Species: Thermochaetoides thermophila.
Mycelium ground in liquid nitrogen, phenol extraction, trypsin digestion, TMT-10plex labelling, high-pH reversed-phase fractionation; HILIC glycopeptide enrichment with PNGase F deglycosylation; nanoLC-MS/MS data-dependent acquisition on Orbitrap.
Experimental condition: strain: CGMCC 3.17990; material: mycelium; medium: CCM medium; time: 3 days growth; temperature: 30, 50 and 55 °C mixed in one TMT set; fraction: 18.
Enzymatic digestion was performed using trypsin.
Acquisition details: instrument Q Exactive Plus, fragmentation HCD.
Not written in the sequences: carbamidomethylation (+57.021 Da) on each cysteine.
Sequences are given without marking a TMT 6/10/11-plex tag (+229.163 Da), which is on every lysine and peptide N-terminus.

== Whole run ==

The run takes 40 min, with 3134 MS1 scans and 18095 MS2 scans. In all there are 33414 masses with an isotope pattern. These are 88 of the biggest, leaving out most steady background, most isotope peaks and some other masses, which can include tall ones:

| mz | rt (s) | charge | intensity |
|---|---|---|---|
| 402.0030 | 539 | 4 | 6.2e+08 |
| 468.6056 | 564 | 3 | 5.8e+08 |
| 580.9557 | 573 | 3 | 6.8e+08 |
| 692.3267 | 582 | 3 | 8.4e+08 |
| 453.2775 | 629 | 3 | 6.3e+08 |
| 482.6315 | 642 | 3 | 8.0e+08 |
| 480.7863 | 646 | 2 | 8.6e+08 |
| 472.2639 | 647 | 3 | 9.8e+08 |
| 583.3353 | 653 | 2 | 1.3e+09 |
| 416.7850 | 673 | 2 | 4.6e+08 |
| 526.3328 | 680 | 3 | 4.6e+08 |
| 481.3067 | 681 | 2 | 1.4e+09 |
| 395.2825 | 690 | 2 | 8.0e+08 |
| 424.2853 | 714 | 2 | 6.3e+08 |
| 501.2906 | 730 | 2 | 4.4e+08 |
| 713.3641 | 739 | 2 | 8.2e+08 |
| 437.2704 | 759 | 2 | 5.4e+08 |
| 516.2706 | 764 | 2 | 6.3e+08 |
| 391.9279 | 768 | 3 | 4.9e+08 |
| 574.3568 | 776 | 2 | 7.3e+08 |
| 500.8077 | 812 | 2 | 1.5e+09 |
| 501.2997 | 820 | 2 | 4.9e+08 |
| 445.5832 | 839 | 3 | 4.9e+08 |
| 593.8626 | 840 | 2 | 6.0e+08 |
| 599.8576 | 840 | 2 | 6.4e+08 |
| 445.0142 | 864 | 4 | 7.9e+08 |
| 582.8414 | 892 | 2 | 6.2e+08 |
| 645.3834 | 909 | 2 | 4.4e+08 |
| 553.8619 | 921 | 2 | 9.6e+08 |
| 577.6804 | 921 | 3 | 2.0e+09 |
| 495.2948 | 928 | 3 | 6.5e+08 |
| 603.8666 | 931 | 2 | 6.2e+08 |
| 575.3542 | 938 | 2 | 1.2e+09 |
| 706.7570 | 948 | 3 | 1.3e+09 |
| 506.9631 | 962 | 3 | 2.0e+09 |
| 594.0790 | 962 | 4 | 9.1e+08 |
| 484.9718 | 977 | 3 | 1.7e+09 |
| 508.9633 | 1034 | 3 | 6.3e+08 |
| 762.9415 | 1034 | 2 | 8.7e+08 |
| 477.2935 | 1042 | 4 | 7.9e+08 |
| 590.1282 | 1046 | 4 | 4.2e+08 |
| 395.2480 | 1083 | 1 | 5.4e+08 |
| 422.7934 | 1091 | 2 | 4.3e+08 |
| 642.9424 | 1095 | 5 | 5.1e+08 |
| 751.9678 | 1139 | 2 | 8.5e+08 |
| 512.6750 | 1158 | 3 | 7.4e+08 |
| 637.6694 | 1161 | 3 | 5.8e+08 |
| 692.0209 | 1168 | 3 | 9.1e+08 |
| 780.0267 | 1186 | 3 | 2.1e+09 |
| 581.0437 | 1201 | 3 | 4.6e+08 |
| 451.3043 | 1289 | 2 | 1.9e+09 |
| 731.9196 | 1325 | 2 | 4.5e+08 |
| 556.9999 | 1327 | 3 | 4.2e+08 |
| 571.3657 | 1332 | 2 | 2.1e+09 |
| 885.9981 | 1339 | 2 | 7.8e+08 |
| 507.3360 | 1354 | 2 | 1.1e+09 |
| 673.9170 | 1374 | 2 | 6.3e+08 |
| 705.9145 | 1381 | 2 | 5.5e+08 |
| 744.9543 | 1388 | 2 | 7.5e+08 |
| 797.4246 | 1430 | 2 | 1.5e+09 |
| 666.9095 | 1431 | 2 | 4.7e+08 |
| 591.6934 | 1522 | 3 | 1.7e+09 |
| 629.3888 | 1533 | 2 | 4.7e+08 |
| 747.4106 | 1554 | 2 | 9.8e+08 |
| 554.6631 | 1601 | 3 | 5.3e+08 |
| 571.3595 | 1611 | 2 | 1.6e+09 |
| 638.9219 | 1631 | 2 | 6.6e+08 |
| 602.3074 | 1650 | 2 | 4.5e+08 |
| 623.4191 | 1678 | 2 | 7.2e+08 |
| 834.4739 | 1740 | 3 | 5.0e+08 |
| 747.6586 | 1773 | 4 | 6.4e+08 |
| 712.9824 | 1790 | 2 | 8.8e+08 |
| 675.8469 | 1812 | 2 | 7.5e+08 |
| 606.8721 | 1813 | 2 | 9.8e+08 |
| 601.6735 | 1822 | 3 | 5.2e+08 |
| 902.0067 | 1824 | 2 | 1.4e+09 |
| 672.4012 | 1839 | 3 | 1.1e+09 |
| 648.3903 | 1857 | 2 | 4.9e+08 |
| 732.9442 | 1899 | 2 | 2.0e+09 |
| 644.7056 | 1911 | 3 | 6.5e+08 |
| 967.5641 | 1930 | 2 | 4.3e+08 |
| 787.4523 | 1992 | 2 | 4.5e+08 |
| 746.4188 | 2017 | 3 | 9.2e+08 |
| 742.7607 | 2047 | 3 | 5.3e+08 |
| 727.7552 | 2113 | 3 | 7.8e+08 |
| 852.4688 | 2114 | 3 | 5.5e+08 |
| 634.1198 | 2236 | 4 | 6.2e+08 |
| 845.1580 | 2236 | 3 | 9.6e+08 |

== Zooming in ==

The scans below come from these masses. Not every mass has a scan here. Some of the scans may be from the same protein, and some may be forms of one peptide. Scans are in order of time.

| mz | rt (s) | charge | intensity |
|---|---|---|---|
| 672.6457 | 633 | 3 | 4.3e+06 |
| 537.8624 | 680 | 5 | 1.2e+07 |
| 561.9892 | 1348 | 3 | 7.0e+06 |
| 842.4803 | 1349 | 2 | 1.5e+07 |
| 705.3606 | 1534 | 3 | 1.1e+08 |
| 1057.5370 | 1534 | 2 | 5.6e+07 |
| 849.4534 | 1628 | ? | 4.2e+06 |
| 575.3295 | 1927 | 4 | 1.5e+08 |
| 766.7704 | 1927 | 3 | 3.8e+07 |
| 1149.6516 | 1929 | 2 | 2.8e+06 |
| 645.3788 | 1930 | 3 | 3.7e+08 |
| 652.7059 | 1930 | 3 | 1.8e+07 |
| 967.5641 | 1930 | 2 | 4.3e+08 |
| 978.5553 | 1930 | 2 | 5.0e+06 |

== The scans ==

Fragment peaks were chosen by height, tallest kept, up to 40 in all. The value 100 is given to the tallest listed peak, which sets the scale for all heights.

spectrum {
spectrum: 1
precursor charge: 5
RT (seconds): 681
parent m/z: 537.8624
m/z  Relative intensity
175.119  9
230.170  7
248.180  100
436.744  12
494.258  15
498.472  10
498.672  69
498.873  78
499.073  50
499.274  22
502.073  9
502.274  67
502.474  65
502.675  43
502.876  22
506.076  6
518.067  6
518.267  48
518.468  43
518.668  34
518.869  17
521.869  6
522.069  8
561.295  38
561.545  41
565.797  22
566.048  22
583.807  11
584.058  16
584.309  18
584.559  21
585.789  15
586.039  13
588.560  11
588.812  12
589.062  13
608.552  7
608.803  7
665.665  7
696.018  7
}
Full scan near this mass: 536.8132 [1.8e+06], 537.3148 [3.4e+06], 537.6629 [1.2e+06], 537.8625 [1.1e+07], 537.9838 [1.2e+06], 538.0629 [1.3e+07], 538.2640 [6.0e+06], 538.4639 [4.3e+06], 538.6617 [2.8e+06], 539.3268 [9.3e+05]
What each peak is: none made
Candidate: not identified

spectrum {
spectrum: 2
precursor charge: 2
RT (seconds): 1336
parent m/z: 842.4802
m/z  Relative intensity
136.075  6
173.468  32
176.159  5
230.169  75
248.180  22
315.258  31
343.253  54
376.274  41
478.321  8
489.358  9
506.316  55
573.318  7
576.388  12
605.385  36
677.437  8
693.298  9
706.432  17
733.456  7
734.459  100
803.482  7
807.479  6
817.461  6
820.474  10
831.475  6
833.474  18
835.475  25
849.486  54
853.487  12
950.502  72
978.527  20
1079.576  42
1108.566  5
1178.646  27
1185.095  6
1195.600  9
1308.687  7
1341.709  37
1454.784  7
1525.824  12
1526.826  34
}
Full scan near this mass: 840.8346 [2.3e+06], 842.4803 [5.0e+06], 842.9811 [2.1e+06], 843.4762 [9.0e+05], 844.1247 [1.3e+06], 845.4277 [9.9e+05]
What each peak is:
m/z 734.459: y5
m/z 230.169: whole tag
m/z 950.502: b6
m/z 506.316: b2
m/z 343.253: b1
m/z 849.486: y6
m/z 1079.576: y8
m/z 376.274: y1
m/z 1341.709: y10
m/z 605.385: b3
m/z 315.258: a1
m/z 1178.646: y9
m/z 835.475: b5
m/z 978.527: y7
m/z 833.474: precursor-H2O²⁺
m/z 706.432: b4
m/z 576.388: y3
m/z 489.358: y2
m/z 1195.600: b9
m/z 677.437: y4
m/z 478.321: a2
m/z 1308.687: b10
m/z 807.479: a5
m/z 136.075: imm. Y
m/z 817.461: b5-H2O
m/z 831.475: y6-H2O
m/z 1108.566: b8
Candidate: IYVTEN[+0.9840]GTSLK
Estimated confidence: 99%
Other candidates: none
From: beta-glucosidase (CTHT_0070390, G0SHK8, Chaetomium thermophilum)

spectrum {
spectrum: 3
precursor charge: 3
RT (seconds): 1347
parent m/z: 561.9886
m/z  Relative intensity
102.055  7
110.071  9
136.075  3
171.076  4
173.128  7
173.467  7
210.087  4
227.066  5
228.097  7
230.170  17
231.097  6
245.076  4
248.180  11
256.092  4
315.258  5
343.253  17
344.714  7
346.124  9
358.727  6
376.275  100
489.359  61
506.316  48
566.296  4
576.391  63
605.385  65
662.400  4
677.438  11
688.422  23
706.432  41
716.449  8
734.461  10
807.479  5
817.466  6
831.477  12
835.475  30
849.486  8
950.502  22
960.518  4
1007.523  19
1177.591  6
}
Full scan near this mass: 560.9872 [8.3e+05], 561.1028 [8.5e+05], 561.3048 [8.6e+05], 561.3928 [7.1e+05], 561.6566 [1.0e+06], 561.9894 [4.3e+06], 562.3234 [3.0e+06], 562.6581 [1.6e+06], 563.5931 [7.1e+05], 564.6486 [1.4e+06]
Same neutral mass as scan 2, at another charge and at about the same time. The peaks in common include scan 2's b5, b6, y1, y2, y3, y4, y5 and y6.
What each peak is:
m/z 376.275: y1
m/z 605.385: b3
m/z 576.391: y3
m/z 489.359: y2
m/z 506.316: b2
m/z 706.432: b4
m/z 835.475: b5
m/z 688.422: b4-H2O
m/z 950.502: b6
m/z 1007.523: b7
m/z 230.170: whole tag
m/z 343.253: b1
m/z 831.477: y6-H2O
m/z 677.438: y4
m/z 734.461: y5
m/z 346.124: internal-TEN[+0.9840]
m/z 849.486: y6
m/z 716.449: y5-H2O
m/z 102.055: imm. E
m/z 817.466: b5-H2O
m/z 231.097: internal-TE
m/z 1177.591: b9-H2O
m/z 358.727: y5-H2O²⁺
m/z 315.258: a1
m/z 807.479: a5
m/z 227.066: internal-EN[+0.9840]-H2O
m/z 245.076: internal-EN[+0.9840]
m/z 960.518: y7-H2O
m/z 136.075: imm. Y
Candidate: IYVTEN[+0.9840]GTSLK
Estimated confidence: 99%
Other candidates: none
From: beta-glucosidase (CTHT_0070390, G0SHK8, Chaetomium thermophilum)

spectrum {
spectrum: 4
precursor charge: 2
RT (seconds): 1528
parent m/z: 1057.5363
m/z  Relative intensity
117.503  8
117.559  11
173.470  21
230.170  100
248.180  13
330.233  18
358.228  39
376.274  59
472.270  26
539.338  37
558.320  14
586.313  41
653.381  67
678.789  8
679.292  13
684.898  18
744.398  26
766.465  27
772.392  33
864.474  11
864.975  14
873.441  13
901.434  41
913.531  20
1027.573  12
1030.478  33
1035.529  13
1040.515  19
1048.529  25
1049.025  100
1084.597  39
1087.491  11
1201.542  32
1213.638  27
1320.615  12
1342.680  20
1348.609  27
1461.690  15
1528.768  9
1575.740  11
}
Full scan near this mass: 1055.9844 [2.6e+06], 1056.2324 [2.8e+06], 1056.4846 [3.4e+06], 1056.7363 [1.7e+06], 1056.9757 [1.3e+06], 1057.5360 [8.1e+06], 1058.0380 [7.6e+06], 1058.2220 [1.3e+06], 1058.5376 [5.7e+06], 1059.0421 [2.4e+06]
What each peak is:
m/z 1049.025: precursor-NH3²⁺
m/z 230.170: whole tag
m/z 653.381: y3
m/z 376.274: y1
m/z 901.434: b5
m/z 586.313: b3
m/z 358.228: b1
m/z 1084.597: y7
m/z 539.338: y2
m/z 772.392: b4
m/z 1030.478: b6
m/z 1201.542: b8
m/z 1348.609: b9
m/z 766.465: y4
m/z 1213.638: y8
m/z 472.270: b2
m/z 744.398: a4
m/z 1048.529: precursor-H2O²⁺
m/z 1342.680: y9
m/z 913.531: y5
m/z 330.233: a1
m/z 1461.690: b10
m/z 558.320: a3
m/z 873.441: a5
m/z 1027.573: y6
m/z 1320.615: a9
m/z 1575.740: b11
m/z 1087.491: b7
m/z 1528.768: y10
Candidate: QNNWEEGNFINYK
Estimated confidence: 99%
Other candidates: none
From: Aconitate hydratase, mitochondrial (CTHT_0048840, G0SB45, Chaetomium thermophilum)

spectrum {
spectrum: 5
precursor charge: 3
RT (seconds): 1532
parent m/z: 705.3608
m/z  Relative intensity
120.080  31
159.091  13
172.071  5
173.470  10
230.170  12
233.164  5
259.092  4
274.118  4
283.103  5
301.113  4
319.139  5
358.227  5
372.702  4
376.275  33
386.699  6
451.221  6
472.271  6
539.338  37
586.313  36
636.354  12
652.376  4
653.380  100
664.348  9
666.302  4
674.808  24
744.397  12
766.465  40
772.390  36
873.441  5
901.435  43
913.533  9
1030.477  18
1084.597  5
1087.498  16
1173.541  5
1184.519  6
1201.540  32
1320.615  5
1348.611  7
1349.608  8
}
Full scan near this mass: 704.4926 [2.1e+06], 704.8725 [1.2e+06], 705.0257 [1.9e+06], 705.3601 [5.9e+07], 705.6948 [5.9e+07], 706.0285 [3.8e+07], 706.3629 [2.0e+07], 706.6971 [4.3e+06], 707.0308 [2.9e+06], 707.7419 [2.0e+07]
The same neutral mass as scan 4, in a different charge state and at about the same time. The peaks in common include scan 4's b8, b9, y1, y2, y3, y4, y5 and y7.
What each peak is:
m/z 653.380: y3
m/z 901.435: b5
m/z 766.465: y4
m/z 539.338: y2
m/z 772.390: b4
m/z 586.313: b3
m/z 376.275: y1
m/z 1201.540: b8
m/z 120.080: imm. F
m/z 1030.477: b6
m/z 1087.498: b7
m/z 159.091: imm. W
m/z 744.397: a4
m/z 230.170: whole tag
m/z 636.354: y3-NH3
m/z 913.533: y5
m/z 1349.608: b9 M+1
m/z 1348.611: b9
m/z 472.271: b2
m/z 1184.519: b8-NH3
m/z 358.227: b1
m/z 283.103: internal-EGN-H2O
m/z 873.441: a5
m/z 1320.615: a9
m/z 319.139: internal-GNF
m/z 1084.597: y7
m/z 172.071: internal-GN
m/z 1173.541: a8
m/z 301.113: internal-EGN
m/z 259.092: internal-EE
Candidate: QNNWEEGNFINYK
Estimated confidence: 99%
Other candidates: none
From: Aconitate hydratase, mitochondrial (CTHT_0048840, G0SB45, Chaetomium thermophilum)

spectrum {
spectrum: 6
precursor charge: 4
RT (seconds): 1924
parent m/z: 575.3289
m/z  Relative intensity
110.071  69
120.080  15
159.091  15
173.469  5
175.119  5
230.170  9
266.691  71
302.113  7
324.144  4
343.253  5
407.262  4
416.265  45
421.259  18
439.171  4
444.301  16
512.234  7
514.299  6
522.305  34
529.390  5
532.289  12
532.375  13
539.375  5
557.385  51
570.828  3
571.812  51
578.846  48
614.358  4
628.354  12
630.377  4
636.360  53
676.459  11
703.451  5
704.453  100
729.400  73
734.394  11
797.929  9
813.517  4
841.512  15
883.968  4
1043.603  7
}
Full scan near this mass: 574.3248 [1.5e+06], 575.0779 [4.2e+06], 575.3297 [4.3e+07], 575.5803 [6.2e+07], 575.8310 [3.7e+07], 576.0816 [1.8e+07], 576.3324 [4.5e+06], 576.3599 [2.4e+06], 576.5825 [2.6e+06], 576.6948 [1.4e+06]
What each peak is:
m/z 704.453: b4
m/z 729.400: y10²⁺
m/z 266.691: y2²⁺
m/z 110.071: imm. H
m/z 636.360: y9²⁺
m/z 571.812: b7²⁺
m/z 557.385: b3
m/z 578.846: y8²⁺
m/z 416.265: y5²⁺
m/z 522.305: y7²⁺
m/z 421.259: b5²⁺
m/z 444.301: b2
m/z 159.091: imm. W
m/z 841.512: b5
m/z 120.080: imm. F
m/z 532.375: y2
m/z 628.354: b8²⁺
m/z 532.289: y11³⁺
m/z 676.459: a4
m/z 734.394: b10²⁺
m/z 230.170: whole tag
m/z 797.929: y11²⁺
m/z 302.113: internal-WD
m/z 512.234: internal-PDALD
m/z 1043.603: y7
m/z 514.299: b6²⁺
m/z 343.253: b1
m/z 175.119: y1
m/z 529.390: a3
m/z 539.375: b3-H2O
m/z 630.377: y3-NH3
m/z 883.968: b13²⁺
m/z 813.517: y5-H2O
m/z 439.171: internal-HWD
m/z 407.262: y5-H2O²⁺
m/z 324.144: internal-HW
m/z 570.828: precursor-H2O⁴⁺
Candidate: ITLFHWDLPDALDKR
Estimated confidence: 99%
Other candidates: none
From: beta-glucosidase (CTHT_0070390, G0SHK8, Chaetomium thermophilum)

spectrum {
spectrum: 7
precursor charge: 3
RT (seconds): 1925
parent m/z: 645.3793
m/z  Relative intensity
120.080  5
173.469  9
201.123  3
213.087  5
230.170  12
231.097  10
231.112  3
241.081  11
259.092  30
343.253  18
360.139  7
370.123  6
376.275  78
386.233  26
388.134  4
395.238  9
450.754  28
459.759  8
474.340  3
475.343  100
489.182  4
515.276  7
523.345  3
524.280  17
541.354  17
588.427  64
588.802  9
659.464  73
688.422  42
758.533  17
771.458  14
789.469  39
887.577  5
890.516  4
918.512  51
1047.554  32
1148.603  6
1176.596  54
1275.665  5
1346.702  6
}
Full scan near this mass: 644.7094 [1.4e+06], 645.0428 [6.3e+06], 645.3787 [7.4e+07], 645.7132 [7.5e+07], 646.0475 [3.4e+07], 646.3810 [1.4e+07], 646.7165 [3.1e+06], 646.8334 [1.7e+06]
What each peak is:
m/z 475.343: y2
m/z 376.275: y1
m/z 659.464: y4
m/z 588.427: y3
m/z 1176.596: b8
m/z 918.512: b6
m/z 688.422: b4
m/z 789.469: b5
m/z 1047.554: b7
m/z 259.092: internal-EE
m/z 343.253: b1
m/z 541.354: b3
m/z 758.533: y5
m/z 771.458: b5-H2O
m/z 230.170: whole tag
m/z 241.081: internal-EE-H2O
m/z 231.097: internal-TE
m/z 360.139: internal-TEE
m/z 1346.702: b10
m/z 1148.603: a8
m/z 370.123: internal-EEE-H2O
m/z 120.080: imm. F
m/z 887.577: y6
m/z 213.087: internal-TE-H2O
m/z 1275.665: b9
m/z 890.516: a6
m/z 388.134: internal-EEE
m/z 489.182: internal-TEEE
m/z 523.345: b3-H2O
Candidate: LPTFTEEEVALVK
Estimated confidence: 99%
Other candidates: none
From: beta-glucosidase (CTHT_0070390, G0SHK8, Chaetomium thermophilum)

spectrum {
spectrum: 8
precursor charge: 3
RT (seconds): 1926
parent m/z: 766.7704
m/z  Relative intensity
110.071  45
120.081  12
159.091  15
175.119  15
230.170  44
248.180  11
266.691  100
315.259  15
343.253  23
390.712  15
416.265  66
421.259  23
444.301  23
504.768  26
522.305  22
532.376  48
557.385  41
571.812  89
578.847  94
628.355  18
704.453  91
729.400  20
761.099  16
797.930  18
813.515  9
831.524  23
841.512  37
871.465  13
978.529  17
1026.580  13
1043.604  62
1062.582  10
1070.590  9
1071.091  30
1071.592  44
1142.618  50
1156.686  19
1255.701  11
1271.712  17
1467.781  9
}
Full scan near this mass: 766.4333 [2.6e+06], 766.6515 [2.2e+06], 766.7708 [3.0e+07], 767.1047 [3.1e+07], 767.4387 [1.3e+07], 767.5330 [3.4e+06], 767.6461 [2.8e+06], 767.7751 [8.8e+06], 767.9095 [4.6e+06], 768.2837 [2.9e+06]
The same neutral mass as scan 6, at another charge and at about the same time. Shared peaks include that scan's y2, y2²⁺, y5²⁺, y7, y7²⁺, y8²⁺, y10²⁺ and y11²⁺.
What each peak is:
m/z 266.691: y2²⁺
m/z 578.847: y8²⁺
m/z 704.453: b4
m/z 571.812: b7²⁺
m/z 416.265: y5²⁺
m/z 1043.604: y7
m/z 1142.618: b7
m/z 532.376: y2
m/z 110.071: imm. H
m/z 230.170: whole tag
m/z 557.385: b3
m/z 841.512: b5
m/z 831.524: y5
m/z 444.301: b2
m/z 343.253: b1
m/z 421.259: b5²⁺
m/z 522.305: y7²⁺
m/z 729.400: y10²⁺
m/z 1156.686: y8
m/z 628.355: b8²⁺
m/z 797.930: y11²⁺
m/z 1271.712: y9
m/z 978.529: y14²⁺
m/z 761.099: precursor-NH3³⁺
m/z 159.091: imm. W
m/z 175.119: y1
m/z 315.259: a1
m/z 871.465: y12²⁺
m/z 1026.580: y7-NH3
m/z 120.081: imm. F
m/z 1255.701: b8
m/z 813.515: y5-H2O
m/z 1467.781: b10
Candidate: ITLFHWDLPDALDKR
Estimated confidence: 99%
Other candidates: none
From: beta-glucosidase (CTHT_0070390, G0SHK8, Chaetomium thermophilum)

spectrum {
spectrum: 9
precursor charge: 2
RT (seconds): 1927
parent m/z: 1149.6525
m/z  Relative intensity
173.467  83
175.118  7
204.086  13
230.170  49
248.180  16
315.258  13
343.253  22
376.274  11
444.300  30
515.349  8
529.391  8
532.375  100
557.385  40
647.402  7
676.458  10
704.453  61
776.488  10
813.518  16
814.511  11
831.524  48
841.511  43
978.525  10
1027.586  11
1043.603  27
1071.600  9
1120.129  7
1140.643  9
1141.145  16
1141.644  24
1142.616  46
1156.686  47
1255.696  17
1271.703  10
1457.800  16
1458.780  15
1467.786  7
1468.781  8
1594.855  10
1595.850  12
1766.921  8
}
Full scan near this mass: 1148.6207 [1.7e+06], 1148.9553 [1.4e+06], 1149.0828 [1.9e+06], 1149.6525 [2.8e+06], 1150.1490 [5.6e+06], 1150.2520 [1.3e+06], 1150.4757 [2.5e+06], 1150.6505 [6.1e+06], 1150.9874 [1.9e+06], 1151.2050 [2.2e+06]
Same neutral mass as scan 8, at another charge and at about the same time. The peaks in common include that scan's b10, y1, y2, y5, y7, y8, y9 and y14²⁺.
What each peak is:
m/z 532.375: y2
m/z 704.453: b4
m/z 230.170: whole tag
m/z 831.524: y5
m/z 1156.686: y8
m/z 1142.616: b7
m/z 841.511: b5
m/z 557.385: b3
m/z 444.300: b2
m/z 1043.603: y7
m/z 1141.644: precursor-NH3²⁺ M+1
m/z 343.253: b1
m/z 1255.696: b8
m/z 1457.800: y10
m/z 813.518: y5-H2O
m/z 1141.145: precursor-NH3²⁺
m/z 315.258: a1
m/z 1595.850: y11 M+1
m/z 1027.586: b6
m/z 978.525: y14²⁺
m/z 1594.855: y11
m/z 676.458: a4
m/z 1271.703: y9
m/z 1140.643: precursor-H2O²⁺
m/z 529.391: a3
m/z 515.349: y2-NH3
m/z 1468.781: b10 M+1
m/z 1766.921: b13
m/z 647.402: y3
m/z 1467.786: b10
m/z 175.118: y1
Candidate: ITLFHWDLPDALDKR
Estimated confidence: 99%
Other candidates: none
From: beta-glucosidase (CTHT_0070390, G0SHK8, Chaetomium thermophilum)

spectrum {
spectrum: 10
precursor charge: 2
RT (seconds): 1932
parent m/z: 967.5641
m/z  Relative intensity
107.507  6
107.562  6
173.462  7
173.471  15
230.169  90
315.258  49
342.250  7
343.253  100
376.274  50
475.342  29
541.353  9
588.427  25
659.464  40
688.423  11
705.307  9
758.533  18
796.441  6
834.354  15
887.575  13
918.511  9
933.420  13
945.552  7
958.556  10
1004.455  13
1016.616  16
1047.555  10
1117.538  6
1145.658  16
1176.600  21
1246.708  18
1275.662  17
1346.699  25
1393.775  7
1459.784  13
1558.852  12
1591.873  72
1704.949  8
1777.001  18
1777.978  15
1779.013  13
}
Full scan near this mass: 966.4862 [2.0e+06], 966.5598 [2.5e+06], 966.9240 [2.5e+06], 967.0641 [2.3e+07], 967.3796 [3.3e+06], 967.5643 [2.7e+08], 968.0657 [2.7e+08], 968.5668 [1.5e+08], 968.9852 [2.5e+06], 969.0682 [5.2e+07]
Same neutral mass as scan 7, at another charge and at about the same time. Recurring here: scan 7's b9, b10, y1, y2, y3, y4, y5 and y6.
What each peak is:
m/z 343.253: b1
m/z 230.169: whole tag
m/z 1591.873: y12
m/z 376.274: y1
m/z 315.258: a1
m/z 659.464: y4
m/z 475.342: y2
m/z 588.427: y3
m/z 1346.699: b10
m/z 1176.600: b8
m/z 1246.708: y9
m/z 758.533: y5
m/z 1275.662: b9
m/z 1016.616: y7
m/z 1145.658: y8
m/z 1459.784: b11
m/z 887.575: y6
m/z 1558.852: b12
m/z 688.423: b4
m/z 1047.555: b7
m/z 958.556: precursor-H2O²⁺
m/z 541.353: b3
m/z 705.307: internal-PTFTEE
m/z 918.511: b6
m/z 1393.775: y10
m/z 796.441: y12²⁺
Candidate: LPTFTEEEVALVK
Estimated confidence: 99%
Other candidates: none
From: beta-glucosidase (CTHT_0070390, G0SHK8, Chaetomium thermophilum)

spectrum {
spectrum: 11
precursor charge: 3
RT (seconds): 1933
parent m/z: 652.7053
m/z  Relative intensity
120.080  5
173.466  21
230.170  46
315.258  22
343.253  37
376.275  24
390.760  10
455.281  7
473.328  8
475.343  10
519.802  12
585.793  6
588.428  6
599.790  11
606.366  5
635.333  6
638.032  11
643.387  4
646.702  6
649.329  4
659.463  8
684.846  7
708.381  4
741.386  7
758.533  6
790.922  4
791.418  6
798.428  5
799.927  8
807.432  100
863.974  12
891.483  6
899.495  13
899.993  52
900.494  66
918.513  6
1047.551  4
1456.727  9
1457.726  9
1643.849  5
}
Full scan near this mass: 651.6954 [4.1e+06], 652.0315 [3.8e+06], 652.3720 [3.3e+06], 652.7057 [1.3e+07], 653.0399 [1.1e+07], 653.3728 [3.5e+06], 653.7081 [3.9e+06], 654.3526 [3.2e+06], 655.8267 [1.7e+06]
Against scan 7, this peptide measures about 21.98 Da heavier. Recurring here: that scan's b1, b6, b7, y1, y2, y3, y4 and y5.
What each peak is:
m/z 807.432: y12²⁺
m/z 900.494: b6-H2O
m/z 230.170: whole tag
m/z 343.253: b1
m/z 376.275: y1
m/z 315.258: a1
m/z 519.802: y7²⁺
m/z 475.343: y2
m/z 659.463: y4
m/z 455.281: y6²⁺
m/z 918.513: b6
m/z 588.428: y3
m/z 646.702: precursor-H2O³⁺
m/z 758.533: y5
m/z 798.428: y12-H2O²⁺
m/z 120.080: imm. F
m/z 708.381: y10²⁺
m/z 1047.551: b7
Candidate: LPTFTEEEVALVK plus a sodium ion in place of a proton (+21.982 Da), site not determined
Estimated confidence: 90%
Other candidates: none
From: beta-glucosidase (CTHT_0070390, G0SHK8, Chaetomium thermophilum)

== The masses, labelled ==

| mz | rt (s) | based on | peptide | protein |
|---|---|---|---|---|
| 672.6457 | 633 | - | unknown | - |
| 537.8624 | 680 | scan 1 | unknown | - |
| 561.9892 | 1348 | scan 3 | IYVTEN[+0.9840]GTSLK | beta-glucosidase (G0SHK8) |
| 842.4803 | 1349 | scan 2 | IYVTEN[+0.9840]GTSLK | beta-glucosidase (G0SHK8) |
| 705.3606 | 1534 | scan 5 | QNNWEEGNFINYK | Aconitate hydratase, mitochondrial (G0SB45) |
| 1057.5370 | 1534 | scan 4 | QNNWEEGNFINYK | Aconitate hydratase, mitochondrial (G0SB45) |
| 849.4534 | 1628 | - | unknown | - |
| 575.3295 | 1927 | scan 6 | ITLFHWDLPDALDKR | beta-glucosidase (G0SHK8) |
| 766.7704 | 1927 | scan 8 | ITLFHWDLPDALDKR | beta-glucosidase (G0SHK8) |
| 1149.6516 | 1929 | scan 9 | ITLFHWDLPDALDKR | beta-glucosidase (G0SHK8) |
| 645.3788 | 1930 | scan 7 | LPTFTEEEVALVK | beta-glucosidase (G0SHK8) |
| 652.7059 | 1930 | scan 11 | LPTFTEEEVALVK with a sodium ion in place of a proton (+21.982 Da) (unlocalised) | beta-glucosidase (G0SHK8) |
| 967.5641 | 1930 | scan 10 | LPTFTEEEVALVK | beta-glucosidase (G0SHK8) |
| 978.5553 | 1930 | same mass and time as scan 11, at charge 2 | LPTFTEEEVALVK, carrying a sodium ion in place of a proton (+21.982 Da) at an undetermined site | beta-glucosidase (G0SHK8) |

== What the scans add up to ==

- Scans 2, 3, 6, 7, 8, 9, 10 and 11: 3 peptides of beta-glucosidase (CTHT_0070390, G0SHK8, Chaetomium thermophilum). These scans cover residues 116-130, 285-297 and 373-383 of its 500 residues.